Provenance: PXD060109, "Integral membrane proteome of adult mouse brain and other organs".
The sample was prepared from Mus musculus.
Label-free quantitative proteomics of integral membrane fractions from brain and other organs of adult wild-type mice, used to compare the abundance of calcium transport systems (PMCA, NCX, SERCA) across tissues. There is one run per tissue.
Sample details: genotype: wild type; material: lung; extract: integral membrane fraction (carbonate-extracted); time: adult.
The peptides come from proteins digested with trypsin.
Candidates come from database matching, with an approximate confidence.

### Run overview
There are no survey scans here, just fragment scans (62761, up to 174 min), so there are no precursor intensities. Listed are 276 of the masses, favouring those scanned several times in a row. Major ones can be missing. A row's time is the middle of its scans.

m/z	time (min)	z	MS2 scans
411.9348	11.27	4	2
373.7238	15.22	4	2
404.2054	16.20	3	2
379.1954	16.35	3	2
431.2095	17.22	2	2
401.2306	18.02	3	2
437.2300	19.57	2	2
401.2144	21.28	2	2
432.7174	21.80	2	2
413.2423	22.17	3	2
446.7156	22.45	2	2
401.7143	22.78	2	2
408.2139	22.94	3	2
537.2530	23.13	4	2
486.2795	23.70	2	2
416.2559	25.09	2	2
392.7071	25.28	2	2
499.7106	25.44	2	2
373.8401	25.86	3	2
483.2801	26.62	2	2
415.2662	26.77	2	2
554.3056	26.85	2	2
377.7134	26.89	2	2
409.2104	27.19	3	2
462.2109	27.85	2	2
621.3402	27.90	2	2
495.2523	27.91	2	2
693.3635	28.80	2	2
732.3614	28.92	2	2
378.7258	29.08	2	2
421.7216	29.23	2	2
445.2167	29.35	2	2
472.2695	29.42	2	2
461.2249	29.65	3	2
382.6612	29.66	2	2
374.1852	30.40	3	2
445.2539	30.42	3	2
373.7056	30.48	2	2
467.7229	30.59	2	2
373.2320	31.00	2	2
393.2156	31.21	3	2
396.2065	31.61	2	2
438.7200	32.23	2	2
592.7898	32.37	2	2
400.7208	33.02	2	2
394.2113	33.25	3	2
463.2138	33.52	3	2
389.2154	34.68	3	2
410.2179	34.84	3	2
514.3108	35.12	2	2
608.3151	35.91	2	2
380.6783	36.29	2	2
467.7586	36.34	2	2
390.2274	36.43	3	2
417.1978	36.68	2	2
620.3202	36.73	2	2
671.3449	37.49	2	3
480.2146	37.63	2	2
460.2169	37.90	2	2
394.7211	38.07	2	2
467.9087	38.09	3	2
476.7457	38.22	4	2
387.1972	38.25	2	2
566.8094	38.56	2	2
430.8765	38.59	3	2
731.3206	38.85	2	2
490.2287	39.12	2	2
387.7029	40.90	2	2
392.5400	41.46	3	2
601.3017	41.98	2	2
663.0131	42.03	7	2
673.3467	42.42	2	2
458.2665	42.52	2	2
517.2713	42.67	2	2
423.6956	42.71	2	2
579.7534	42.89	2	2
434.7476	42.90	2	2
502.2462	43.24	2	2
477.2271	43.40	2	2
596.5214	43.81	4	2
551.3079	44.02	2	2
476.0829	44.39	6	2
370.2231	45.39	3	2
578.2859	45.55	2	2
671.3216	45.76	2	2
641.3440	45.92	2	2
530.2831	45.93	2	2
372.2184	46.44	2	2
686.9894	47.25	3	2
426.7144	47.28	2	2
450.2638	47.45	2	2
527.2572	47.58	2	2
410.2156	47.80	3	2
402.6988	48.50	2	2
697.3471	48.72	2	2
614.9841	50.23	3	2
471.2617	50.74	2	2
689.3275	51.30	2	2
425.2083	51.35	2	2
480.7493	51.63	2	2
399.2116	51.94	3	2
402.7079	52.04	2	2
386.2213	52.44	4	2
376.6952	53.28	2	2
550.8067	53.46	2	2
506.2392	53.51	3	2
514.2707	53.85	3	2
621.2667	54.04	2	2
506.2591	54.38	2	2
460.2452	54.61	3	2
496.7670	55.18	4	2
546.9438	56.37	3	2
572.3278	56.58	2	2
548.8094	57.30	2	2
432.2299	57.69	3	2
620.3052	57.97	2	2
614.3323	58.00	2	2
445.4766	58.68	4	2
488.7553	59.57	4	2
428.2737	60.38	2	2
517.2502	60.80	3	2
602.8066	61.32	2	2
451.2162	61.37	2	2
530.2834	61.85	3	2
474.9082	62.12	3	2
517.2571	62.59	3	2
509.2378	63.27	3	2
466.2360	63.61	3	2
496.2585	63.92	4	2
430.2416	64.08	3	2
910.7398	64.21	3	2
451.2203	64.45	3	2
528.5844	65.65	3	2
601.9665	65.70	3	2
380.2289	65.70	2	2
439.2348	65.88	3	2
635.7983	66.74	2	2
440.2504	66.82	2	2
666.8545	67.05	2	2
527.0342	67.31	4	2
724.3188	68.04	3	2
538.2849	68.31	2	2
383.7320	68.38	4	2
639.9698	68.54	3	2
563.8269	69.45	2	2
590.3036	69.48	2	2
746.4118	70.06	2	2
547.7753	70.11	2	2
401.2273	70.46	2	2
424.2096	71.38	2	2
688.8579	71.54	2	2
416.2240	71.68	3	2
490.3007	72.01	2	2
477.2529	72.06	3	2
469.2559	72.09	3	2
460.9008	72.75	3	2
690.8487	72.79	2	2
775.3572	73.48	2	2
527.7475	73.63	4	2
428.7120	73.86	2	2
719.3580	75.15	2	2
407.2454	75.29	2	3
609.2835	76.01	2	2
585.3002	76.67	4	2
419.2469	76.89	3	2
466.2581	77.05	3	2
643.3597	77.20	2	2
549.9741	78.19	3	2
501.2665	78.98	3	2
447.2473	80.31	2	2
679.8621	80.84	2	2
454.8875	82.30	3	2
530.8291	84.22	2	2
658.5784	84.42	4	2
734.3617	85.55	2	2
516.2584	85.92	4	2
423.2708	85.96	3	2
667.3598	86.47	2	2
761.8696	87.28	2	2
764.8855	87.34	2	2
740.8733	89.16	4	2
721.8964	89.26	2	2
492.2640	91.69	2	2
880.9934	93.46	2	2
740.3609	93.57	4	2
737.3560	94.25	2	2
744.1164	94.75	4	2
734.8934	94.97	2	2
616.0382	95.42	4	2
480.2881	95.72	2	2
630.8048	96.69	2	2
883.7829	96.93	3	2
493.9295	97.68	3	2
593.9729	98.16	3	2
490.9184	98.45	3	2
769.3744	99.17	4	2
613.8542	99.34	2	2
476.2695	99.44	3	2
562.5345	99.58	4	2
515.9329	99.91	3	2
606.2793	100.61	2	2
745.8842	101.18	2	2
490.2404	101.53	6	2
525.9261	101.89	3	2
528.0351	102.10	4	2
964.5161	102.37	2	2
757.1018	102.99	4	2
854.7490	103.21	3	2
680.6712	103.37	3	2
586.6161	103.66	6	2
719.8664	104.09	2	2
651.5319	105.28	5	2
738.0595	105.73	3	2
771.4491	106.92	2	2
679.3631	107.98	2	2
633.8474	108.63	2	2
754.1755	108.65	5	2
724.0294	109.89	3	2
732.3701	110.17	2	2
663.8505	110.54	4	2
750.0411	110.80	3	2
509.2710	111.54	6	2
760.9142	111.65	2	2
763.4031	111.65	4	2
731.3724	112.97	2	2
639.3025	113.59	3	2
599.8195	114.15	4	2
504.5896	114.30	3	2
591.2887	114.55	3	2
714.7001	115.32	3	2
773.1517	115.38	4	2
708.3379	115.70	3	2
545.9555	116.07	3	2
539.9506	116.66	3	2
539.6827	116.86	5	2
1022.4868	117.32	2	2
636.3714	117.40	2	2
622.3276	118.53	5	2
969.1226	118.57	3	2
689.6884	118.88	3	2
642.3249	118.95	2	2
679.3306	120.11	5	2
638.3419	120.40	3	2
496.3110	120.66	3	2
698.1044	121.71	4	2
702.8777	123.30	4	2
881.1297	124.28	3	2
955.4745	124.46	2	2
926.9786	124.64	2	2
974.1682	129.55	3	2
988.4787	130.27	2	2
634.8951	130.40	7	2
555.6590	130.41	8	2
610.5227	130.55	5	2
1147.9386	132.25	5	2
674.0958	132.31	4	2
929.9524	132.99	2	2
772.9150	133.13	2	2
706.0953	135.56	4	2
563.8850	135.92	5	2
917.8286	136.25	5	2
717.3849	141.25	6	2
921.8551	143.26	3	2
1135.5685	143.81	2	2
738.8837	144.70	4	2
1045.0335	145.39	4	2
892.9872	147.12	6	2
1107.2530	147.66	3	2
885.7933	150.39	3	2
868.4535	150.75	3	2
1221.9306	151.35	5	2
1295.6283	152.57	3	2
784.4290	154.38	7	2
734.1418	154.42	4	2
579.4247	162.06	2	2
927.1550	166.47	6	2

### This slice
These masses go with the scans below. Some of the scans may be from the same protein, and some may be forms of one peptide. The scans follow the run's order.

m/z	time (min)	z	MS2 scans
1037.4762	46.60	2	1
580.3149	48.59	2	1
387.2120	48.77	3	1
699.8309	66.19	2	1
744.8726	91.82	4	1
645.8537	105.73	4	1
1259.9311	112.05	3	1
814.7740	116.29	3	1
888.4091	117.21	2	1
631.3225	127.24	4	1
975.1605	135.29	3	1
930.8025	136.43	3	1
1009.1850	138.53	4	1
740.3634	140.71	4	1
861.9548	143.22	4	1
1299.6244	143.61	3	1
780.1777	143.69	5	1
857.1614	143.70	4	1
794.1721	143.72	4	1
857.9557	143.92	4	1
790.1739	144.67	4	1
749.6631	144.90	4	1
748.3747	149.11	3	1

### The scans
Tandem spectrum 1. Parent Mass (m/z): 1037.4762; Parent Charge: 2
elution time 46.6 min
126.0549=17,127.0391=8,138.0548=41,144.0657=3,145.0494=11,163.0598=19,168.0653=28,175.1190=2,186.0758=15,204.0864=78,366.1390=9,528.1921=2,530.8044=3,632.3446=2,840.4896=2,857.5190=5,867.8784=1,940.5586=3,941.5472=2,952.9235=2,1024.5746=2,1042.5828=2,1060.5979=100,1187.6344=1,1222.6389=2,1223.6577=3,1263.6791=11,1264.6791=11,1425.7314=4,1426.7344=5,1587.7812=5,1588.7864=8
Possible identities: no confident match

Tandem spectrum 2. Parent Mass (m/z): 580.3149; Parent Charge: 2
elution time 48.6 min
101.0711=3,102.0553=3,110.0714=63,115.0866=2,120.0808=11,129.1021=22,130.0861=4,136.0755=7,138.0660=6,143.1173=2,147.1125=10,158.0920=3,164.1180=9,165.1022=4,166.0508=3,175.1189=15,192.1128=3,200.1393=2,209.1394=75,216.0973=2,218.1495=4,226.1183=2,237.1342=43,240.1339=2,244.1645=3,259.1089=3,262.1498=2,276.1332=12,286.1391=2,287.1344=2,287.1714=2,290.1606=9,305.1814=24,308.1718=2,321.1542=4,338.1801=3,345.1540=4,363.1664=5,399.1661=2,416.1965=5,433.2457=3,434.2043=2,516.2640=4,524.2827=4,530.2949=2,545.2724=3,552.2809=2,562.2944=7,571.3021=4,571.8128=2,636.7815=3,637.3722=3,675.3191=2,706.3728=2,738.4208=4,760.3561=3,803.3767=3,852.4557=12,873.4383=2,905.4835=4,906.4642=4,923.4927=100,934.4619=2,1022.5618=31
Possible identities: {"HVANTLSVYR": "almost certain, 99%"}
From: GPI-anchor transamidase (Pigk, Q9CXY9)
Marked peaks:
- 110.0714: imm(H)
- 136.0755: imm(Y)
- 158.0920: y1-NH3+
- 175.1189: y1+
- 209.1394: a2+
- 216.0973: internal NT
- 237.1342: b2+
- 287.1344: internal ANT
- 290.1606: b3-H2O+
- 308.1718: b3+
- 321.1542: y2-NH3+
- 338.1801: y2+
- 524.2827: y4+
- 637.3722: y5+
- 738.4208: y6+
- 852.4557: y7+
- 905.4835: y8-H2O+
- 906.4642: y8-NH3+
- 923.4927: y8+
- 1022.5618: y9+

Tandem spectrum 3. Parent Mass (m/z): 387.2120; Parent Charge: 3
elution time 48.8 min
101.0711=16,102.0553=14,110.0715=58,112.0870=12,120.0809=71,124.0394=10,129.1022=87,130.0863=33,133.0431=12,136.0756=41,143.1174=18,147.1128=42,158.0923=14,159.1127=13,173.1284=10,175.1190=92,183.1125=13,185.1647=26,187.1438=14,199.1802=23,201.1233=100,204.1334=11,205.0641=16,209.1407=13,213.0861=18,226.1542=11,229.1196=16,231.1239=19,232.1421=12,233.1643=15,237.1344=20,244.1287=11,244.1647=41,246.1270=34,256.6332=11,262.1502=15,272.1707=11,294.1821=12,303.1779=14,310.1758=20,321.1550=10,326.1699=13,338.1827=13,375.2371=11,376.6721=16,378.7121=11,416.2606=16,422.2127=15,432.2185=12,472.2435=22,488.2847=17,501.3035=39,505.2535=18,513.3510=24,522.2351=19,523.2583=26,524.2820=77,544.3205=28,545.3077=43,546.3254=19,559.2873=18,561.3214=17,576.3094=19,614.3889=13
Same neutral mass as scan 2, in a different charge state and at about the same time. Shared peaks include scan 2's b2+, y1+, y2+ and y4+.
Possible identities: {"HVANTLSVYR": "almost certain, 99%"}
From: GPI-anchor transamidase (Pigk, Q9CXY9)
Marked peaks:
- 110.0715: imm(H)
- 112.0870: imm(R-NH3)
- 136.0756: imm(Y)
- 158.0923: y1-NH3+
- 175.1190: y1+
- 209.1407: a2+
- 237.1344: b2+
- 321.1550: y2-NH3+
- 338.1827: y2+
- 422.2127: b4+
- 505.2535: b5-H2O+
- 523.2583: b5+
- 524.2820: y4+

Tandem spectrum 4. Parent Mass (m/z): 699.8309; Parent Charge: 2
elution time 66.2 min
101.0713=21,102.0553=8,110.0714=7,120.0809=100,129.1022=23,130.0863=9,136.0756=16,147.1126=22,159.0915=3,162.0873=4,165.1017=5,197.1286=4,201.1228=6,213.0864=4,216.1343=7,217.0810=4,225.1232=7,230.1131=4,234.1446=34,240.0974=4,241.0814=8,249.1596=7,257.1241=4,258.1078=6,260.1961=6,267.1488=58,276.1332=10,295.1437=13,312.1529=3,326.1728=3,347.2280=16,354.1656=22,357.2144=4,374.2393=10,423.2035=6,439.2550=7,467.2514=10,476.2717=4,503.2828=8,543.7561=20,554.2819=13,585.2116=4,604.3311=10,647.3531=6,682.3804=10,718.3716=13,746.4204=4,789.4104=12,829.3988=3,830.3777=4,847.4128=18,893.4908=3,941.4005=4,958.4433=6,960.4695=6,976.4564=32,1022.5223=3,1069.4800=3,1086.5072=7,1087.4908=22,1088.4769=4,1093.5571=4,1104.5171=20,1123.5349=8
Possible identities: {"FFQEENTENLK": "almost certain, 99%"}
From: 26S proteasome non-ATPase regulatory subunit 12 (Psmd12, Q9D8W5)
Marked peaks:
- 101.0713: imm(Q)
- 102.0553: imm(E)
- 120.0809: imm(F)
- 129.1022: y1-H2O+
- 130.0863: y1-NH3+
- 147.1126: y1+
- 230.1131: internal QE-CO
- 240.0974: internal QE-H2O
- 258.1078: internal QE
- 260.1961: y2+
- 267.1488: a2+
- 276.1332: internal FQ
- 295.1437: b2+
- 357.2144: y3-NH3+
- 374.2393: y3+
- 423.2035: b3+
- 503.2828: y4+
- 543.7561: y9-H2O++
- 604.3311: y5+
- 718.3716: y6+
- 829.3988: y7-H2O+
- 847.4128: y7+
- 958.4433: y8-H2O+
- 976.4564: y8+
- 1086.5072: y9-H2O+
- 1087.4908: y9-NH3+
- 1104.5171: y9+

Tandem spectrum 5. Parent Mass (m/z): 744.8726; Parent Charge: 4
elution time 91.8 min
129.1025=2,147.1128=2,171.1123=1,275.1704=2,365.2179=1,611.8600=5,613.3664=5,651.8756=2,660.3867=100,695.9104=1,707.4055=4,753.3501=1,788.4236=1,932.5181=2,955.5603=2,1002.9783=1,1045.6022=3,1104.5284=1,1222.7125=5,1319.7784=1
Possible identities: {"KTFPTVNPSTGEVIC[Propionamide]QVAEGNKEDVDK": "less likely, 30%", "other": "more likely than not, 70%"}
From: Aldehyde dehydrogenase, mitochondrial (Aldh2, P47738), if the peptide is right
Marked peaks:
- 129.1025: y1-H2O+
- 147.1128: y1+
- 753.3501: y13++
- 788.4236: b7+
- 1002.9783: y18++
- 1104.5284: y10+

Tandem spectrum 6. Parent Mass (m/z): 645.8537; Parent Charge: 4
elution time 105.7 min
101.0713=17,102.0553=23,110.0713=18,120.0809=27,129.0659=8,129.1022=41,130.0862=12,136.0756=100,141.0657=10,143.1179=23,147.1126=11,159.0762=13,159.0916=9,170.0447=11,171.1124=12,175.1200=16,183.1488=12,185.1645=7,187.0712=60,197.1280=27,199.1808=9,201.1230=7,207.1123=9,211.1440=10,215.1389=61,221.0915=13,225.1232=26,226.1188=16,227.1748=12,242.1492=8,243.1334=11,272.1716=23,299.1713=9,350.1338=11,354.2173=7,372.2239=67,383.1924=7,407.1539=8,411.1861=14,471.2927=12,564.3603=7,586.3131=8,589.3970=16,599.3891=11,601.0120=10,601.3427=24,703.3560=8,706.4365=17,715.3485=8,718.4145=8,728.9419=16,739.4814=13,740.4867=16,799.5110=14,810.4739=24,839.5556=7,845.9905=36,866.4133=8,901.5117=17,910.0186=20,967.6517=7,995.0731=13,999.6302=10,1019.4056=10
Possible identities: {"ELGEYGLQAYTEVKTVTVKVPQK": "almost certain, 99%"}
From: Aldehyde dehydrogenase, mitochondrial (Aldh2, P47738)
Marked peaks:
- 101.0713: imm(Q)
- 102.0553: a1+
- 129.1022: y1-H2O+
- 130.0862: y1-NH3+
- 136.0756: imm(Y)
- 143.1179: internal LG-CO
- 147.1126: y1+
- 159.0762: internal GE-CO
- 171.1124: internal LG
- 187.0712: internal GE
- 197.1280: internal VP
- 201.1230: internal TV
- 215.1389: a2+
- 221.0915: internal YG
- 225.1232: b2-H2O+
- 226.1188: internal PQ
- 242.1492: internal LQ
- 243.1334: b2+
- 299.1713: internal GLQ
- 350.1338: internal GEY
- 372.2239: y3+
- 407.1539: internal GEYG
- 411.1861: b4-H2O+
- 471.2927: y4+
- 564.3603: y10++
- 599.3891: y5+
- 728.9419: y13++
- 799.5110: y7+
- 810.4739: y14++
- 845.9905: y15++
- 901.5117: y16-NH3++
- 910.0186: y16++
- 995.0731: y18++
- 999.6302: y9+

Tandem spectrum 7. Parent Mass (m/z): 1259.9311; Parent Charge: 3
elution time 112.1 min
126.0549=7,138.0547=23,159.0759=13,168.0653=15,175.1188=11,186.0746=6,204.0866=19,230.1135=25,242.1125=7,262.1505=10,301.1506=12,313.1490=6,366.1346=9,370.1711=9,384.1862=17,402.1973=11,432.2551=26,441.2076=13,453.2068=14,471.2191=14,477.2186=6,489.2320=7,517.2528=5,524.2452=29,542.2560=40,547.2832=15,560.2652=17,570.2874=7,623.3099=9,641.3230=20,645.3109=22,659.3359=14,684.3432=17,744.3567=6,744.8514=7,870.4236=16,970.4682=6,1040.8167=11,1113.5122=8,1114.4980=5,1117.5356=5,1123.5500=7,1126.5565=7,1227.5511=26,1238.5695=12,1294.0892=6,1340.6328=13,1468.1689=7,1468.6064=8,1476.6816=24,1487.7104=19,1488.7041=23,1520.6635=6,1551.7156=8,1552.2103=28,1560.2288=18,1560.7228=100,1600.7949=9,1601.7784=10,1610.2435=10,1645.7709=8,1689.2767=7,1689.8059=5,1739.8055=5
Possible identities: {"SAAATSAVPAPNHQPEVFC[Carbamidomethyl]NQIFINNEWHDAVSR": "almost certain, 99%"}
From: Aldehyde dehydrogenase, mitochondrial (Aldh2, P47738)
Marked peaks:
- 159.0759: b2+
- 175.1188: y1+
- 230.1135: b3+
- 262.1505: y2+
- 301.1506: b4+
- 384.1862: b5-H2O+
- 402.1973: b5+
- 432.2551: y4+
- 471.2191: b6-H2O+
- 477.2186: internal PNHQ
- 489.2320: b6+
- 517.2528: internal PAPNH
- 542.2560: b7-H2O+
- 547.2832: y5+
- 560.2652: b7+
- 641.3230: b8-H2O+
- 645.3109: internal PAPNHQ
- 659.3359: b8+
- 684.3432: y6+
- 744.3567: y12++
- 870.4236: y7+
- 1113.5122: y9+
- 1227.5511: y10+
- 1340.6328: y11+
- 1487.7104: y12+
- 1488.7041: y12+ isotope
- 1551.7156: y26-NH3++
- 1560.2288: y26++
- 1600.7949: y13+

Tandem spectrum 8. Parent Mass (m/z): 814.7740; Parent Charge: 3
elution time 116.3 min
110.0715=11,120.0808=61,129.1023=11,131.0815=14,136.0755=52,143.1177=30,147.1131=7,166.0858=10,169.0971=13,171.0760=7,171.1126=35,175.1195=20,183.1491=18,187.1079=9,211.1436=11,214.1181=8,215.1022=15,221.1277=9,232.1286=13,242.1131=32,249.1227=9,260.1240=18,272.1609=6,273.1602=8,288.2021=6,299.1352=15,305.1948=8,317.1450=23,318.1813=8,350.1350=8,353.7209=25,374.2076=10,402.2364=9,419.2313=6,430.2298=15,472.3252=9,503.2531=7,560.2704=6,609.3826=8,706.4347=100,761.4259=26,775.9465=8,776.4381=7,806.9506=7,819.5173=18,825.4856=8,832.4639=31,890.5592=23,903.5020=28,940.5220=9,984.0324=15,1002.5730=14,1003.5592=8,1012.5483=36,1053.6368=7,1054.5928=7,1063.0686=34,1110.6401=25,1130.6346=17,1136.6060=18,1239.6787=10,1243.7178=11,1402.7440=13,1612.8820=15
Possible identities: {"VAFTGSTEVGHLIQVAAGSSNLKR": "almost certain, 99%"}
From: Aldehyde dehydrogenase, mitochondrial (Aldh2, P47738)
Marked peaks:
- 110.0715: imm(H)
- 120.0808: imm(F)
- 143.1177: a2+
- 171.1126: b2+
- 175.1195: y1+
- 221.1277: internal FT-CO
- 249.1227: internal FT
- 318.1813: b3+
- 419.2313: b4+
- 761.4259: y7+
- 775.9465: y15++
- 825.4856: y16++
- 832.4639: y8+
- 903.5020: y9+
- 940.5220: y18++
- 984.0324: y19++
- 1002.5730: y10+
- 1012.5483: y20++
- 1063.0686: y21++
- 1130.6346: y11+
- 1136.6060: y22++
- 1243.7178: y12+

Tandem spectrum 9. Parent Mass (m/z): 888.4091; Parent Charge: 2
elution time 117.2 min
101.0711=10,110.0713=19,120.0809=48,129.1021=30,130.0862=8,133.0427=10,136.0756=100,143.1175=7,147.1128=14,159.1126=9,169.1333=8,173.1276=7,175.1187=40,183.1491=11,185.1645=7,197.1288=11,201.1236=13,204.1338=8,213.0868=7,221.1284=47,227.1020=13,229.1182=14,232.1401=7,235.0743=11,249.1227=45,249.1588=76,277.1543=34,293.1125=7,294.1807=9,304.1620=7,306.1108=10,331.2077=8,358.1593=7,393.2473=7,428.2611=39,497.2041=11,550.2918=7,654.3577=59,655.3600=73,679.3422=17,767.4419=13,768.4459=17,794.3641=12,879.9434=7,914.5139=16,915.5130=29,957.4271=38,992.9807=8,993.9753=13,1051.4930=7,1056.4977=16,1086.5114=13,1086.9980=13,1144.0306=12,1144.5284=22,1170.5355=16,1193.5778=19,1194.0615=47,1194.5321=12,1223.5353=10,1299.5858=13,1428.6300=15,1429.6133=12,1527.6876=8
Possible identities: {"TFVQ[Deamidated]ENVYDEFVER": "almost certain, 99%"}
From: Aldehyde dehydrogenase, mitochondrial (Aldh2, P47738)
Marked peaks:
- 120.0809: imm(F)
- 136.0756: imm(Y)
- 175.1187: y1+
- 221.1284: a2+
- 249.1227: b2+
- 304.1620: y2+
- 358.1593: internal VQ[Deamidated]E
- 550.2918: y4+
- 679.3422: y5+
- 794.3641: y6+
- 957.4271: y7+
- 1056.4977: y8+
- 1170.5355: y9+
- 1299.5858: y10+
- 1428.6300: y11+
- 1527.6876: y12+

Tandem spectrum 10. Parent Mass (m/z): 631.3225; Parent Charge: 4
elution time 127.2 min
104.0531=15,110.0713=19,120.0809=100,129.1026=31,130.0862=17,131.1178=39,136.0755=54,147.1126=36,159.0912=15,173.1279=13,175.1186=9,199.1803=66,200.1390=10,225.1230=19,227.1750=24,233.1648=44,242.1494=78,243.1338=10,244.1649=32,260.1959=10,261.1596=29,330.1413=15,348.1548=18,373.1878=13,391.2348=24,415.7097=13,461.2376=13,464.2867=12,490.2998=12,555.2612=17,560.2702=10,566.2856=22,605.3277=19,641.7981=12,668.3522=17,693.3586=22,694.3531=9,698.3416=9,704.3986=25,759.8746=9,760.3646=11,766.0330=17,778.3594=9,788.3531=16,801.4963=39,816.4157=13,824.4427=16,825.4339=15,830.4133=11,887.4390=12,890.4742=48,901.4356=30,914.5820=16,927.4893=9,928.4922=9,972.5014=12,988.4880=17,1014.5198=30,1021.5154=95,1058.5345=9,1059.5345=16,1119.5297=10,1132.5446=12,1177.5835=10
Possible identities: {"LLSDDRSNILIYMTGHGGN[Deamidated]GFLK": "highly likely, 95%"}
From: GPI-anchor transamidase (Pigk, Q9CXY9)
Marked peaks:
- 104.0531: imm(M)
- 110.0713: imm(H)
- 120.0809: imm(F)
- 129.1026: y1-H2O+
- 130.0862: y1-NH3+
- 136.0755: imm(Y)
- 147.1126: y1+
- 199.1803: a2+
- 227.1750: b2+
- 260.1959: y2+
- 415.7097: y8++
- 464.2867: y4+
- 560.2702: y11++
- 641.7981: y12++
- 693.3586: y7+
- 698.3416: y13++
- 766.0330: y21+++
- 830.4133: y8+
- 887.4390: y9+
- 901.4356: b8+
- 972.5014: b18++
- 988.4880: y10+
- 1014.5198: b9+
- 1119.5297: y11+

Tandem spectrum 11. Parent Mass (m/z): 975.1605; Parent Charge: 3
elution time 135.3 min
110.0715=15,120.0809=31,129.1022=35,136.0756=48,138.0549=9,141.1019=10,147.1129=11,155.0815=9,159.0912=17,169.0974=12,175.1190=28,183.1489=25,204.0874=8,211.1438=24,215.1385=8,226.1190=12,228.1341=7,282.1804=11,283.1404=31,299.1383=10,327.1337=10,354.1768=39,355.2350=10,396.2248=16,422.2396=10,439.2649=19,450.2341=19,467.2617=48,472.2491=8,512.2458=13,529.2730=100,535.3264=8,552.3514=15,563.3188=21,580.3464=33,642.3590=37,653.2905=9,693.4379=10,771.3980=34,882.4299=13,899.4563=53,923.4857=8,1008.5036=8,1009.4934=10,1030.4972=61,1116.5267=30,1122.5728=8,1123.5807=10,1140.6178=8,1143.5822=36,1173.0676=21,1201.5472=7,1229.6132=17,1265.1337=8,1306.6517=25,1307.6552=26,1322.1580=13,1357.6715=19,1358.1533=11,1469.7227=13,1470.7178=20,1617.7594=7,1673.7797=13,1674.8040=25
Possible identities: {"LPANALLGEENKGFYYLMQELPQER": "almost certain, 99%"}
From: Long-chain specific acyl-CoA dehydrogenase, mitochondrial (Acadl, P51174)
Marked peaks:
- 120.0809: imm(F)
- 136.0756: imm(Y)
- 141.1019: internal PA-CO
- 169.0974: internal PA
- 175.1190: y1+
- 183.1489: a2+
- 211.1438: b2+
- 226.1190: internal PQ
- 282.1804: b3+
- 283.1404: internal PAN
- 299.1383: internal YY-CO
- 327.1337: internal YY
- 354.1768: internal PANA
- 355.2350: internal ALLG
- 396.2248: b4+
- 439.2649: a5+
- 450.2341: y7++
- 467.2617: b5+
- 512.2458: y4-NH3+
- 529.2730: y4+
- 552.3514: a6+
- 563.3188: b6-NH3+
- 580.3464: b6+
- 642.3590: y5+
- 693.4379: b7+
- 771.3980: y6+
- 882.4299: y7-NH3+
- 899.4563: y7+
- 1030.4972: y8+
- 1122.5728: b11+
- 1123.5807: b11+ isotope
- 1143.5822: y9+
- 1306.6517: y10+
- 1307.6552: y10+ isotope
- 1469.7227: y11+
- 1470.7178: y11+ isotope
- 1673.7797: y13+

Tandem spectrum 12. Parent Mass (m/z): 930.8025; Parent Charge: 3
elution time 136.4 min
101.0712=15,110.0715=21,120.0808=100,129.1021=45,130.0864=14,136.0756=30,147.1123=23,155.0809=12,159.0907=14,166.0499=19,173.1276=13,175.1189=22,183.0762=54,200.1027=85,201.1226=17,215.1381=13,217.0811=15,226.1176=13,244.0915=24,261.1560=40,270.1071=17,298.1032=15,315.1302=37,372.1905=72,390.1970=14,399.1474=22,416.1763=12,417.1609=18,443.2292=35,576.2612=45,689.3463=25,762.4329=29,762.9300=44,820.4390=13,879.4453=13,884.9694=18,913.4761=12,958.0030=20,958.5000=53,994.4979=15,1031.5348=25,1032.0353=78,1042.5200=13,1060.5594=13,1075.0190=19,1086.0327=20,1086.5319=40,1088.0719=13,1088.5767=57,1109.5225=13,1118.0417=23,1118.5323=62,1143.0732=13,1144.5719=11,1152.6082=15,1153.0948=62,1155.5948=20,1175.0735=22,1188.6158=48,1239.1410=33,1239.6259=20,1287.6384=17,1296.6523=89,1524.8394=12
Possible identities: {"AQDTAELFFEDVRLPANALLGEENK": "almost certain, 99%"}
From: Long-chain specific acyl-CoA dehydrogenase, mitochondrial (Acadl, P51174)
Marked peaks:
- 101.0712: imm(Q)
- 120.0808: imm(F)
- 129.1021: y1-H2O+
- 130.0864: y1-NH3+
- 147.1123: y1+
- 183.0762: b2-NH3+
- 200.1027: b2+
- 261.1560: y2+
- 298.1032: b3-NH3+
- 315.1302: b3+
- 372.1905: y3-H2O+
- 390.1970: y3+
- 399.1474: b4-NH3+
- 416.1763: b4+
- 417.1609: internal DTAE
- 576.2612: y5+
- 689.3463: y6+
- 762.4329: y14++
- 762.9300: y14++ isotope
- 958.0030: y17++
- 1031.5348: y18++
- 1042.5200: b19-H2O++
- 1088.0719: y19++
- 1152.6082: y20++
- 1155.5948: y11+
- 1287.6384: y23-NH3++

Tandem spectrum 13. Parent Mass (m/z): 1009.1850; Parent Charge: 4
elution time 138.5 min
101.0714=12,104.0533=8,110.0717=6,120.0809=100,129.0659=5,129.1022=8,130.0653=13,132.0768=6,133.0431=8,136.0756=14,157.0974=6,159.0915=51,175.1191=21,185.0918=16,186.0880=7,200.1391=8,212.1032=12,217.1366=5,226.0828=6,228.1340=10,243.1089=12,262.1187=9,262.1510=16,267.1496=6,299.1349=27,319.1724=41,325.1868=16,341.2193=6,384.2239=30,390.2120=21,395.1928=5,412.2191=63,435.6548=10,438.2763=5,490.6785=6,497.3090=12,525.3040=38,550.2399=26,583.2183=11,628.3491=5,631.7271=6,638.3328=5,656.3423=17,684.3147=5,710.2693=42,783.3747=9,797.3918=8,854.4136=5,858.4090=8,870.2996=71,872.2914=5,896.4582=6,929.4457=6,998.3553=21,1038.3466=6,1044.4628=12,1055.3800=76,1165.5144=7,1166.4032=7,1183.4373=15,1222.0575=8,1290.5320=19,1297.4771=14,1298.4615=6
Possible identities: {"SPNIIMSDADMDWAVEQAHFALFFNQGQC[Carbamidomethyl]C[Carbamidomethyl]C[Carbamidomethyl]AGSR": "almost certain, 99%"}
From: Aldehyde dehydrogenase, mitochondrial (Aldh2, P47738)
Marked peaks:
- 101.0714: imm(Q)
- 104.0533: imm(M)
- 110.0717: imm(H)
- 120.0809: imm(F)
- 129.0659: internal AG
- 133.0431: imm(C(cam))
- 157.0974: a2+
- 159.0915: imm(W)
- 175.1191: y1+
- 185.0918: b2+
- 186.0880: internal QG
- 200.1391: internal NI-CO
- 212.1032: internal PN
- 228.1340: internal NI
- 243.1089: internal NQ
- 262.1187: internal FN
- 262.1510: y2+
- 299.1349: b3+
- 319.1724: y3+
- 325.1868: internal PNI
- 341.2193: internal NII
- 384.2239: a4+
- 390.2120: y4+
- 395.1928: b4-NH3+
- 412.2191: b4+
- 435.6548: y7++
- 490.6785: y8-H2O++
- 497.3090: a5+
- 525.3040: b5+
- 550.2399: y5+
- 583.2183: y10-H2O++
- 628.3491: a6+
- 638.3328: b6-H2O+
- 656.3423: b6+
- 710.2693: y6+
- 858.4090: b8+
- 870.2996: y7+
- 929.4457: b9+
- 998.3553: y8+
- 1038.3466: y9-NH3+
- 1044.4628: b10+
- 1055.3800: y9+
- 1165.5144: b21++
- 1166.4032: y10-NH3+
- 1183.4373: y10+
- 1222.0575: b22++
- 1290.5320: b12+
- 1297.4771: y11+

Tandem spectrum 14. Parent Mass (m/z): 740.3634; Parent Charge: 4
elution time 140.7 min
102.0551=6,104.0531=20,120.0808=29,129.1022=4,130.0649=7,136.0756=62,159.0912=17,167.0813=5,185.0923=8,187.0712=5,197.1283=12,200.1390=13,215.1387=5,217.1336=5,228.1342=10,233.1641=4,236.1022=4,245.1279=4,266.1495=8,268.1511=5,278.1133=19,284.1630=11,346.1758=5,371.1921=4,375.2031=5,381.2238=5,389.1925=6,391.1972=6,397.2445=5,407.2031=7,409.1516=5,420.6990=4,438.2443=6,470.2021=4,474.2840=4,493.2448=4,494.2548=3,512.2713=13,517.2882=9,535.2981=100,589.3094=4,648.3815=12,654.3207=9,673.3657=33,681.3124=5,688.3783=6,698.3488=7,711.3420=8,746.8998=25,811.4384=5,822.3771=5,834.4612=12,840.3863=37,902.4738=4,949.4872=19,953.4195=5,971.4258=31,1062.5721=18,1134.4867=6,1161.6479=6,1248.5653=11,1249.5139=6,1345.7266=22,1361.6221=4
Possible identities: not identified

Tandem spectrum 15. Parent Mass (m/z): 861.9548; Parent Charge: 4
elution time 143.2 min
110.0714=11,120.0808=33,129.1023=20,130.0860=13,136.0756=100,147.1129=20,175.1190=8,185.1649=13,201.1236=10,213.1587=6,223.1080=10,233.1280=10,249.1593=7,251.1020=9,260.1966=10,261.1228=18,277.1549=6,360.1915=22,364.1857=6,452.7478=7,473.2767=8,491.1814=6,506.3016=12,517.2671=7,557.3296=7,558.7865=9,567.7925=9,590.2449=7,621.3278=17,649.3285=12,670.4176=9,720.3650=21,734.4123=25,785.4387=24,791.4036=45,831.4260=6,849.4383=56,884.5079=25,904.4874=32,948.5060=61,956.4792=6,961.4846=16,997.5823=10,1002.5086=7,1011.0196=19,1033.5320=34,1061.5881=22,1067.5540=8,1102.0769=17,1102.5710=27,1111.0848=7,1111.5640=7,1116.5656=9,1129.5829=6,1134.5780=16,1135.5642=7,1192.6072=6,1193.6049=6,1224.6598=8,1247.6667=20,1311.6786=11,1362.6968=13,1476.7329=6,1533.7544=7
Possible identities: {"DRTYLAALETLDNGKPYVISYLVDLDM[Oxidation]VLK": "almost certain, 99%"}
From: Aldehyde dehydrogenase, mitochondrial (Aldh2, P47738)
Marked peaks:
- 129.1023: y1-H2O+
- 130.0860: y1-NH3+
- 136.0756: imm(Y)
- 147.1129: y1+
- 185.1649: internal VI-CO
- 201.1236: internal IS
- 213.1587: internal VI
- 223.1080: internal SY-CO
- 233.1280: internal PY-CO
- 249.1593: internal YL-CO
- 251.1020: internal SY
- 260.1966: y2+
- 261.1228: internal PY
- 277.1549: internal YL
- 360.1915: internal PYV
- 364.1857: internal ISY
- 452.7478: b8++
- 473.2767: internal PYVI
- 491.1814: internal DLDM[Oxidation]
- 506.3016: y4+
- 517.2671: b9++
- 557.3296: y5-CH4SO+
- 558.7865: b10-H2O++
- 567.7925: b10++
- 621.3278: y5+
- 649.3285: b5+
- 670.4176: y6-CH4SO+
- 720.3650: b6+
- 734.4123: y6+
- 785.4387: y7-CH4SO+
- 791.4036: b7+
- 831.4260: b15++
- 849.4383: y7+
- 884.5079: y8-CH4SO+
- 904.4874: b8+
- 948.5060: y8+
- 961.4846: b17++
- 1002.5086: b18-NH3++
- 1011.0196: b18++
- 1033.5320: b9+
- 1061.5881: y9+
- 1067.5540: b19++
- 1102.0769: b20-H2O++
- 1102.5710: b20-NH3++
- 1111.0848: b20++
- 1116.5656: b10-H2O+
- 1134.5780: b10+
- 1192.6072: b21++
- 1224.6598: y10+
- 1247.6667: b11+
- 1311.6786: y11+
- 1362.6968: b12+
- 1476.7329: b13+
- 1533.7544: b14+

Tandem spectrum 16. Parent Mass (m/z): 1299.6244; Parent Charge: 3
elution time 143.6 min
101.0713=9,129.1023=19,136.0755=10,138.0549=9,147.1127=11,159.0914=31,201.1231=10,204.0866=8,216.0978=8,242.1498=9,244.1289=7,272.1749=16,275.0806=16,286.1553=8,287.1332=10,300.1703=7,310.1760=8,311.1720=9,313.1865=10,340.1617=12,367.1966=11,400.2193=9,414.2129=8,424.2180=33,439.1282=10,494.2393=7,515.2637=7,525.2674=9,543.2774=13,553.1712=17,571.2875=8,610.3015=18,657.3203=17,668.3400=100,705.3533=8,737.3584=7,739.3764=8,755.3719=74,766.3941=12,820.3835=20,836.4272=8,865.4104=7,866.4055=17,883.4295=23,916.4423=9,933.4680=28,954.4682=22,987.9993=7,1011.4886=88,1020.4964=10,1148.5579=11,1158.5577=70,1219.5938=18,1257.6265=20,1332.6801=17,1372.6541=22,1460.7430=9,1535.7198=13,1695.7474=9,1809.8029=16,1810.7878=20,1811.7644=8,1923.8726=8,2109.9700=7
Possible identities: {"DLDKANYLSQALQAGTVWINC[Carbamidomethyl]YDVFGAQSPFGGYK": "almost certain, 99%"}
From: Aldehyde dehydrogenase, mitochondrial (Aldh2, P47738)
Marked peaks:
- 101.0713: imm(Q)
- 129.1023: y1-H2O+
- 136.0755: imm(Y)
- 147.1127: y1+
- 159.0914: imm(W)
- 201.1231: a2+
- 216.0978: internal SQ
- 242.1498: internal LQ
- 244.1289: internal DK
- 272.1749: internal WI-CO
- 275.0806: internal NC[Carbamidomethyl]
- 286.1553: internal VW
- 287.1332: internal SQA
- 300.1703: internal WI
- 310.1760: y2+
- 313.1865: internal QAL
- 367.1966: y3+
- 400.2193: internal LSQA
- 414.2129: internal WIN
- 424.2180: y4+
- 439.1282: internal C[Carbamidomethyl]YD
- 525.2674: b5-H2O+
- 543.2774: b5+
- 553.1712: internal NC[Carbamidomethyl]YD
- 571.2875: y5+
- 610.3015: b11++
- 657.3203: b6+
- 668.3400: y6+
- 737.3584: y7-H2O+
- 755.3719: y7+
- 766.3941: b14++
- 820.3835: b7+
- 836.4272: b16-H2O++
- 866.4055: y8-NH3+
- 883.4295: y8+
- 916.4423: b8-NH3+
- 933.4680: b8+
- 954.4682: y9+
- 987.9993: b18++
- 1011.4886: y10+
- 1020.4964: b9+
- 1148.5579: b10+
- 1158.5577: y11+
- 1219.5938: b11+
- 1257.6265: y12+
- 1332.6801: b12+
- 1372.6541: y13+
- 1460.7430: b13+
- 1535.7198: y14+
- 1695.7474: y15+
- 1809.8029: y16+

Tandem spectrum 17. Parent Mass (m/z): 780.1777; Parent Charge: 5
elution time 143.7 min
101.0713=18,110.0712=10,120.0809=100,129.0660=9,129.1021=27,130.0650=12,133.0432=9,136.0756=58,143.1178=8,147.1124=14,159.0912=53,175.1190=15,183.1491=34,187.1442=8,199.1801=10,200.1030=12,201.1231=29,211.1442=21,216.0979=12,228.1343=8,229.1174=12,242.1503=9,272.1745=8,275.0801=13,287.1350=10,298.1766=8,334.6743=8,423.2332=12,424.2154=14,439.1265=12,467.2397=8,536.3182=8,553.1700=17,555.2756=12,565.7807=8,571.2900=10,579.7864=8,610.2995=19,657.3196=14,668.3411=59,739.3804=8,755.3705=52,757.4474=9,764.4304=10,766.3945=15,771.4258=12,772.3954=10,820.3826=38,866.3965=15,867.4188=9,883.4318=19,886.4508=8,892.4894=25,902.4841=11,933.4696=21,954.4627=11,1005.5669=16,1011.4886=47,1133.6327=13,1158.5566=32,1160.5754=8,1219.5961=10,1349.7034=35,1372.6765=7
The same neutral mass as scan 16, in a different charge state and at about the same time. Shared peaks include that scan's y4+, y5+, y6+, y7+, y8+, y9+, y10+ and y11+.
Possible identities: {"DLDKANYLSQALQAGTVWINC[Carbamidomethyl]YDVFGAQSPFGGYK": "highly likely, 90%"}
From: Aldehyde dehydrogenase, mitochondrial (Aldh2, P47738)
Marked peaks:
- 101.0713: imm(Q)
- 120.0809: imm(F)
- 129.0660: internal AG
- 129.1021: y1-H2O+
- 133.0432: imm(C(cam))
- 136.0756: imm(Y)
- 147.1124: y1+
- 159.0912: imm(W)
- 200.1030: internal QA
- 201.1231: a2+
- 216.0979: internal SQ
- 228.1343: internal IN
- 229.1174: b2+
- 242.1503: internal LQ
- 275.0801: internal NC[Carbamidomethyl]
- 287.1350: internal SQA
- 334.6743: y6++
- 424.2154: y4+
- 439.1265: internal C[Carbamidomethyl]YD
- 467.2397: b8++
- 553.1700: internal NC[Carbamidomethyl]YD
- 565.7807: b10-H2O++
- 571.2900: y5+
- 579.7864: y11++
- 610.2995: b11++
- 657.3196: b6+
- 668.3411: y6+
- 755.3705: y7+
- 766.3945: b14++
- 820.3826: b7+
- 866.3965: y8-NH3+
- 883.4318: y8+
- 886.4508: b17-NH3++
- 933.4696: b8+
- 954.4627: y9+
- 1011.4886: y10+
- 1158.5566: y11+
- 1219.5961: b11+

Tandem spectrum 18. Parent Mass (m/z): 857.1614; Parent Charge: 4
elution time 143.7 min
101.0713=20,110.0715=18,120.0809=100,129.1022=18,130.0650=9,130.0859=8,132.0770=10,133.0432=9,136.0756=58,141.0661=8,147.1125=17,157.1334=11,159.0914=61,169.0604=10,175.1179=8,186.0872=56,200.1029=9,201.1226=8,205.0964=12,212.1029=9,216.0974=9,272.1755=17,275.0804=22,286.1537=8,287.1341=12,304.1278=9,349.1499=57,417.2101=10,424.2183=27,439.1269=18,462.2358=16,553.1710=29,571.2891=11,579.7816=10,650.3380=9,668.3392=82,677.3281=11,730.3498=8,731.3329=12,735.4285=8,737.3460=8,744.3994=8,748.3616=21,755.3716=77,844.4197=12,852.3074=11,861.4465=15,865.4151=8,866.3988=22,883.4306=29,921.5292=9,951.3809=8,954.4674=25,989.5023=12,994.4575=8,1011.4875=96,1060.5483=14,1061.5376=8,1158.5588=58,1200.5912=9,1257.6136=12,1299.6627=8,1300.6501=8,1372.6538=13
Against scan 16, this peptide measures about 471.23 Da lighter. The peaks in common include that scan's y5+, y6+, y7+, y8+, y9+, y10+, y11+ and y13+. Moved by the same mass: scan 16's b6+ to 186.0872 (b2+ here), b7+ to 349.1499 (b3+ here), b8+ to 462.2358 (b4+ here), b10+ to 677.3281 (b6+ here), b11+ to 748.3616 (b7+ here).
Possible identities: {"ANYLSQALQAGTVWINC[Carbamidomethyl]YDVFGAQSPFGGYK": "almost certain, 99%"}
From: Aldehyde dehydrogenase, mitochondrial (Aldh2, P47738)
Marked peaks:
- 101.0713: imm(Q)
- 120.0809: imm(F)
- 129.1022: y1-H2O+
- 130.0859: y1-NH3+
- 133.0432: imm(C(cam))
- 136.0756: imm(Y)
- 147.1125: y1+
- 159.0914: imm(W)
- 169.0604: b2-NH3+
- 186.0872: b2+
- 200.1029: internal QA
- 201.1226: internal LS
- 205.0964: internal FG
- 216.0974: internal SQ
- 275.0804: internal NC[Carbamidomethyl]
- 286.1537: internal VW
- 287.1341: internal SQA
- 349.1499: b3+
- 424.2183: y4+
- 439.1269: internal C[Carbamidomethyl]YD
- 462.2358: b4+
- 553.1710: internal NC[Carbamidomethyl]YD
- 571.2891: y5+
- 579.7816: y11++
- 668.3392: y6+
- 677.3281: b6+
- 730.3498: b7-H2O+
- 731.3329: b7-NH3+
- 748.3616: b7+
- 755.3716: y7+
- 844.4197: b8-NH3+
- 861.4465: b8+
- 865.4151: y8-H2O+
- 866.3988: y8-NH3+
- 883.4306: y8+
- 954.4674: y9+
- 989.5023: b9+
- 994.4575: y10-NH3+
- 1011.4875: y10+
- 1060.5483: b10+
- 1158.5588: y11+
- 1200.5912: b12-H2O+
- 1299.6627: b13-H2O+
- 1300.6501: b13-NH3+
- 1372.6538: y13+

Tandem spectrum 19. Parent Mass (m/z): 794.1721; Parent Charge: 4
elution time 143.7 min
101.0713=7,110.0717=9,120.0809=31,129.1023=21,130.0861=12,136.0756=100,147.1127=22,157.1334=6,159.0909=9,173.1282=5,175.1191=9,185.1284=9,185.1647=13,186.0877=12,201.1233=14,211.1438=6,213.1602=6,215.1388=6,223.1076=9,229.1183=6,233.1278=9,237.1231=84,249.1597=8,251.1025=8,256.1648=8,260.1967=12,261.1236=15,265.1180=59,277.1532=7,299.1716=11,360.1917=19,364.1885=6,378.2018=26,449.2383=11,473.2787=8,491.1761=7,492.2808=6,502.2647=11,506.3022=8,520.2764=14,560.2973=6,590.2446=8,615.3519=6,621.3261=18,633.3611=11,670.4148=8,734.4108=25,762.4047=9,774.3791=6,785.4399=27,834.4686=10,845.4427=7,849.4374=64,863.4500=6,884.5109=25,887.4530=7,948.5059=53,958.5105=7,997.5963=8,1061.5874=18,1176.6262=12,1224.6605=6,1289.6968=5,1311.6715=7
Against scan 15, the neutral mass is about 271.13 Da lighter. Shared peaks include scan 15's y2+, y4+, y5+, y6+, y7+, y8+, y9+ and y10+. Shifted by that mass: scan 15's b5+ to 378.2018 (b3+ here), b6+ to 449.2383 (b4+ here), b7+ to 520.2764 (b5+ here), b8+ to 633.3611 (b6+ here), b9+ to 762.4047 (b7+ here).
Possible identities: {"TYLAALETLDNGKPYVISYLVDLDM[Oxidation]VLK": "almost certain, 99%"}
From: Aldehyde dehydrogenase, mitochondrial (Aldh2, P47738)
Marked peaks:
- 129.1023: y1-H2O+
- 130.0861: y1-NH3+
- 136.0756: imm(Y)
- 147.1127: y1+
- 157.1334: internal LA-CO
- 173.1282: internal IS-CO
- 185.1284: internal LA
- 185.1647: internal VI-CO
- 201.1233: internal IS
- 213.1602: internal VI
- 215.1388: internal TL
- 223.1076: internal SY-CO
- 229.1183: internal LD
- 233.1278: internal PY-CO
- 237.1231: a2+
- 249.1597: internal YL-CO
- 251.1025: internal SY
- 256.1648: internal LAA
- 260.1967: y2+
- 261.1236: internal PY
- 265.1180: b2+
- 277.1532: internal YL
- 360.1917: b3-H2O+
- 364.1885: internal ISY
- 378.2018: b3+
- 449.2383: b4+
- 473.2787: internal PYVI
- 492.2808: a5+
- 502.2647: b5-H2O+
- 506.3022: y4+
- 520.2764: b5+
- 615.3519: b6-H2O+
- 621.3261: y5+
- 633.3611: b6+
- 670.4148: y6-CH4SO+
- 734.4108: y6+
- 762.4047: b7+
- 785.4399: y7-CH4SO+
- 845.4427: b8-H2O+
- 849.4374: y7+
- 863.4500: b8+
- 884.5109: y8-CH4SO+
- 948.5059: y8+
- 997.5963: y9-CH4SO+
- 1061.5874: y9+
- 1224.6605: y10+

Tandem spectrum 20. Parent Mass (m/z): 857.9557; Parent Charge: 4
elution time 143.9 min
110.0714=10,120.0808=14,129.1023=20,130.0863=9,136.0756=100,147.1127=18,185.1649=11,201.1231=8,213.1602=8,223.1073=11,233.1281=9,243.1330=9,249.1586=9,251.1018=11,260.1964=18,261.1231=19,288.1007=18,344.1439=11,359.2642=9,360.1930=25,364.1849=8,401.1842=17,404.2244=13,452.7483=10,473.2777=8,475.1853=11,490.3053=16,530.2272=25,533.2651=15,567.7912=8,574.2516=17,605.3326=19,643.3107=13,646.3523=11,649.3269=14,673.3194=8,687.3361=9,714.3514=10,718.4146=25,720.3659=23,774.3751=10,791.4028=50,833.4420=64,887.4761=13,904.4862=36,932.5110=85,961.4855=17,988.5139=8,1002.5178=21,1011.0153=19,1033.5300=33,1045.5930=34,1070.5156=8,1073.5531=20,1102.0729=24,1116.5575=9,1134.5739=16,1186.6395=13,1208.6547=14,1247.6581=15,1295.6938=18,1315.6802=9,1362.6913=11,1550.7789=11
Compared with scan 15, the neutral mass is about 16.00 Da lighter. The peaks in common include scan 15's b10+, b10++, b11+, b12+, b17++, b18++, y1+ and y2+. Shifted by that mass: that scan's y4+ to 490.3053, y5+ to 605.3326, y6+ to 718.4146, y7+ to 833.4420, y8+ to 932.5110.
Possible identities: {"DRTYLAALETLDNGKPYVISYLVDLDMVLK": "almost certain, 99%"}
From: Aldehyde dehydrogenase, mitochondrial (Aldh2, P47738)
Marked peaks:
- 129.1023: y1-H2O+
- 130.0863: y1-NH3+
- 136.0756: imm(Y)
- 147.1127: y1+
- 185.1649: internal VI-CO
- 201.1231: internal IS
- 213.1602: internal VI
- 223.1073: internal SY-CO
- 233.1281: internal PY-CO
- 243.1330: internal LE
- 251.1018: internal SY
- 260.1964: y2+
- 261.1231: internal PY
- 344.1439: internal DLD
- 359.2642: y3+
- 360.1930: internal PYV
- 364.1849: internal ISY
- 452.7483: b8++
- 473.2777: y4-NH3+
- 475.1853: internal DLDM
- 490.3053: y4+
- 567.7912: b10++
- 605.3326: y5+
- 649.3269: b5+
- 718.4146: y6+
- 720.3659: b6+
- 774.3751: b7-NH3+
- 791.4028: b7+
- 833.4420: y7+
- 904.4862: b8+
- 932.5110: y8+
- 961.4855: b17++
- 1011.0153: b18++
- 1033.5300: b9+
- 1045.5930: y9+
- 1102.0729: b20-H2O++
- 1116.5575: b10-H2O+
- 1134.5739: b10+
- 1208.6547: y10+
- 1247.6581: b11+
- 1295.6938: y11+
- 1362.6913: b12+

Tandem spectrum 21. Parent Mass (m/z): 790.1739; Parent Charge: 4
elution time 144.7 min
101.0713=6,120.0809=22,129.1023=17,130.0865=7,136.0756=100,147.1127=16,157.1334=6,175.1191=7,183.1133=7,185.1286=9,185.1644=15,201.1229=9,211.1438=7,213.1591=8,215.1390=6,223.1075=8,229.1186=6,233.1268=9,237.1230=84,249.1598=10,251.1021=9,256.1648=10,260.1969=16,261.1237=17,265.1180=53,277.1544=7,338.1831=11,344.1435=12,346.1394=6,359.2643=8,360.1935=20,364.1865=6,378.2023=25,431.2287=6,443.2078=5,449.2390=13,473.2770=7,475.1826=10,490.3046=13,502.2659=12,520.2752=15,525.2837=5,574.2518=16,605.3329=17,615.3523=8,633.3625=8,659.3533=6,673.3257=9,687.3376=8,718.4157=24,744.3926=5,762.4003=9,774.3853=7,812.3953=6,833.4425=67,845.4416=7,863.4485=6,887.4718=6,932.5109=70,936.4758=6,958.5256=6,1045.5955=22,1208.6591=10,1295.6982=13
Compared with scan 19, the neutral mass is about 15.99 Da lighter. The peaks in common include that scan's b3+, b4+, b5+, b6+, b7+, b8+, y1+ and y2+. Shifted by that mass: that scan's y4+ to 490.3046, y5+ to 605.3329, y6+ to 718.4157, y7+ to 833.4425, y8+ to 932.5109.
Possible identities: {"TYLAALETLDNGKPYVISYLVDLDMVLK": "almost certain, 99%"}
From: Aldehyde dehydrogenase, mitochondrial (Aldh2, P47738)
Marked peaks:
- 129.1023: y1-H2O+
- 130.0865: y1-NH3+
- 136.0756: imm(Y)
- 147.1127: y1+
- 157.1334: internal LA-CO
- 183.1133: internal IS-H2O
- 185.1286: internal LA
- 185.1644: internal VI-CO
- 201.1229: internal IS
- 213.1591: internal VI
- 215.1390: internal TL
- 223.1075: internal SY-CO
- 229.1186: internal LD
- 233.1268: internal PY-CO
- 237.1230: a2+
- 249.1598: internal YL-CO
- 251.1021: internal SY
- 256.1648: internal LAA
- 260.1969: y2+
- 261.1237: internal PY
- 265.1180: b2+
- 277.1544: internal YL
- 344.1435: internal DLD
- 359.2643: y3+
- 360.1935: b3-H2O+
- 364.1865: internal ISY
- 378.2023: b3+
- 431.2287: b4-H2O+
- 449.2390: b4+
- 473.2770: y4-NH3+
- 475.1826: internal DLDM
- 490.3046: y4+
- 502.2659: b5-H2O+
- 520.2752: b5+
- 605.3329: y5+
- 615.3523: b6-H2O+
- 633.3625: b6+
- 718.4157: y6+
- 744.3926: b14++
- 762.4003: b7+
- 833.4425: y7+
- 845.4416: b8-H2O+
- 863.4485: b8+
- 932.5109: y8+
- 958.5256: b9-H2O+
- 1045.5955: y9+
- 1208.6591: y10+
- 1295.6982: y11+

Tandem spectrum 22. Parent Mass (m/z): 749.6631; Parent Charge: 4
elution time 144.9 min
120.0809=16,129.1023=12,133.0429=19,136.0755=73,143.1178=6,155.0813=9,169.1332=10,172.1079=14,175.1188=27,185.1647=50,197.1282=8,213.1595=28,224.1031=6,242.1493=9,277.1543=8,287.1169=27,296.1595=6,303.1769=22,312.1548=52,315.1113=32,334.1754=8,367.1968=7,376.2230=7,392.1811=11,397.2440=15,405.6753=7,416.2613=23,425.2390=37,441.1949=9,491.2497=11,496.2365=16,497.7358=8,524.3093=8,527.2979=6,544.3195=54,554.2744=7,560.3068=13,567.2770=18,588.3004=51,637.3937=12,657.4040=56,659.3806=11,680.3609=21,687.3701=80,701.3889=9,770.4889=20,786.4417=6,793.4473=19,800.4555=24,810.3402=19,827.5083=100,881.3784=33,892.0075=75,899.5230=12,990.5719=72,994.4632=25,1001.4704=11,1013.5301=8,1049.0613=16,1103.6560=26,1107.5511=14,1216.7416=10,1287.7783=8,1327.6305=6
Possible identities: {"IVPVDIYVPGC[Carbamidomethyl]PPTAEALLYGILQLQR": "almost certain, 99%"}
From: NADH dehydrogenase [ubiquinone] iron-sulfur protein 7, mitochondrial (Ndufs7, Q9DC70)
Marked peaks:
- 133.0429: imm(C(cam))
- 136.0755: imm(Y)
- 155.0813: internal PG
- 169.1332: internal VP-CO
- 175.1188: y1+
- 185.1647: a2+
- 197.1282: internal VP
- 213.1595: b2+
- 242.1493: internal LQ
- 277.1543: internal IY
- 296.1595: internal PPT
- 303.1769: y2+
- 312.1548: internal PVD
- 315.1113: internal PGC[Carbamidomethyl]
- 334.1754: internal LYG
- 367.1968: internal PPTA
- 376.2230: internal IYV
- 392.1811: internal DIY
- 416.2613: y3+
- 425.2390: internal PVDI
- 491.2497: internal VDIY
- 496.2365: internal PPTAE
- 524.3093: b5+
- 527.2979: y4-NH3+
- 544.3195: y4+
- 567.2770: internal PPTAEA
- 588.3004: internal PVDIY
- 637.3937: b6+
- 657.4040: y5+
- 687.3701: internal PVDIYV
- 770.4889: y6+
- 786.4417: y14-NH3++
- 800.4555: b7+
- 827.5083: y7+
- 892.0075: y16++
- 899.5230: b8+
- 990.5719: y8+
- 1049.0613: y19++
- 1103.6560: y9+
- 1216.7416: y10+
- 1287.7783: y11+

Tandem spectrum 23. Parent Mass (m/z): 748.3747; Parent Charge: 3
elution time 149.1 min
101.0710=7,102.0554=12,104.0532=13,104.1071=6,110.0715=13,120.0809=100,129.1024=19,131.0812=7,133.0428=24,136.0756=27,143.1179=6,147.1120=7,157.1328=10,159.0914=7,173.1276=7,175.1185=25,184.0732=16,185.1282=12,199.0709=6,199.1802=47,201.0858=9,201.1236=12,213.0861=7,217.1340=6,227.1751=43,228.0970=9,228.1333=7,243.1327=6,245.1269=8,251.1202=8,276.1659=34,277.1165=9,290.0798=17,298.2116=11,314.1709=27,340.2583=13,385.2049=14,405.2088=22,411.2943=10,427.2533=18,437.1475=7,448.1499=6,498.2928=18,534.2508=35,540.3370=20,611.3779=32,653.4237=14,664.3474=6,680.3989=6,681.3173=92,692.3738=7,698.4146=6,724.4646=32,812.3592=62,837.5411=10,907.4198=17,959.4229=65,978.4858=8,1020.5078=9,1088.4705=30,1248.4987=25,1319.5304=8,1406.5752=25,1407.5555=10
Possible identities: {"LLIAELAISAC[Carbamidomethyl]EFMFEETR": "almost certain, 99%"}
From: Long-chain specific acyl-CoA dehydrogenase, mitochondrial (Acadl, P51174)
Marked peaks:
- 102.0554: imm(E)
- 104.0532: imm(M)
- 120.0809: imm(F)
- 133.0428: imm(C(cam))
- 157.1328: internal IA-CO
- 173.1276: internal IS-CO
- 175.1185: y1+
- 185.1282: internal IA
- 199.1802: a2+
- 201.0858: internal AE
- 201.1236: internal IS
- 227.1751: b2+
- 243.1327: internal EL
- 276.1659: y2+
- 277.1165: internal EF
- 290.0798: internal C[Carbamidomethyl]E
- 298.2116: internal LIA
- 314.1709: internal IAE
- 340.2583: b3+
- 385.2049: internal AELA
- 405.2088: y3+
- 411.2943: b4+
- 427.2533: internal LIAE
- 437.1475: internal C[Carbamidomethyl]EF
- 448.1499: internal SAC[Carbamidomethyl]E
- 534.2508: y4+
- 540.3370: b5+
- 653.4237: b6+
- 681.3173: y5+
- 724.4646: b7+
- 812.3592: y6+
- 837.5411: b8+
- 959.4229: y7+
- 1088.4705: y8+
- 1248.4987: y9+
- 1319.5304: y10+
- 1406.5752: y11+

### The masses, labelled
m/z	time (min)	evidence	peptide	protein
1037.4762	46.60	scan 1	no label	-
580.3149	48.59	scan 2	HVANTLSVYR	Pigk
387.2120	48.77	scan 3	HVANTLSVYR	Pigk
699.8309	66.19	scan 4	FFQEENTENLK	Psmd12
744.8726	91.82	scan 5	KTFPTVNPSTGEVIC[Propionamide]QVAEGNKEDVDK (only a guess)	Aldh2, if the peptide is right
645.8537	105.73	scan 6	ELGEYGLQAYTEVKTVTVKVPQK	Aldh2
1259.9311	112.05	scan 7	SAAATSAVPAPNHQPEVFC[Carbamidomethyl]NQIFINNEWHDAVSR	Aldh2
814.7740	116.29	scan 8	VAFTGSTEVGHLIQVAAGSSNLKR	Aldh2
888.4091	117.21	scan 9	TFVQ[Deamidated]ENVYDEFVER	Aldh2
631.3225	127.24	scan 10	LLSDDRSNILIYMTGHGGN[Deamidated]GFLK	Pigk
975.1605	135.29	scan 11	LPANALLGEENKGFYYLMQELPQER	Acadl
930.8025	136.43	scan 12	AQDTAELFFEDVRLPANALLGEENK	Acadl
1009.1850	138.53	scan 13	SPNIIMSDADMDWAVEQAHFALFFNQGQC[Carbamidomethyl]C[Carbamidomethyl]C[Carbamidomethyl]AGSR	Aldh2
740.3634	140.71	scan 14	no label	-
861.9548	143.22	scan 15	DRTYLAALETLDNGKPYVISYLVDLDM[Oxidation]VLK	Aldh2
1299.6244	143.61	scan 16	DLDKANYLSQALQAGTVWINC[Carbamidomethyl]YDVFGAQSPFGGYK	Aldh2
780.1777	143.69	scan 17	DLDKANYLSQALQAGTVWINC[Carbamidomethyl]YDVFGAQSPFGGYK	Aldh2
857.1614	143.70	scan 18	ANYLSQALQAGTVWINC[Carbamidomethyl]YDVFGAQSPFGGYK	Aldh2
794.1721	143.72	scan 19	TYLAALETLDNGKPYVISYLVDLDM[Oxidation]VLK	Aldh2
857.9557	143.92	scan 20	DRTYLAALETLDNGKPYVISYLVDLDMVLK	Aldh2
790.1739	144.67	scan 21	TYLAALETLDNGKPYVISYLVDLDMVLK	Aldh2
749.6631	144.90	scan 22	IVPVDIYVPGC[Carbamidomethyl]PPTAEALLYGILQLQR	Ndufs7
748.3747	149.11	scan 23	LLIAELAISAC[Carbamidomethyl]EFMFEETR	Acadl

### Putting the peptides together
- Scans 2, 3 and 10: 2 peptides of GPI-anchor transamidase (Pigk, Q9CXY9). These scans cover residues 61-70 and 149-171 of its 395 residues.
- Scans 6, 7, 8, 9, 13, 15, 16, 17, 18, 19, 20 and 21: 9 peptides of Aldehyde dehydrogenase, mitochondrial (Aldh2, P47738). These scans cover residues 20-53, 117-146, 260-283, 292-340, 454-488 and 495-517 of its 519 residues. Scan 5 may belong here too.
- Scans 11, 12 and 23: 3 peptides of Long-chain specific acyl-CoA dehydrogenase, mitochondrial (Acadl, P51174). These scans cover residues 255-311 of its 430 residues.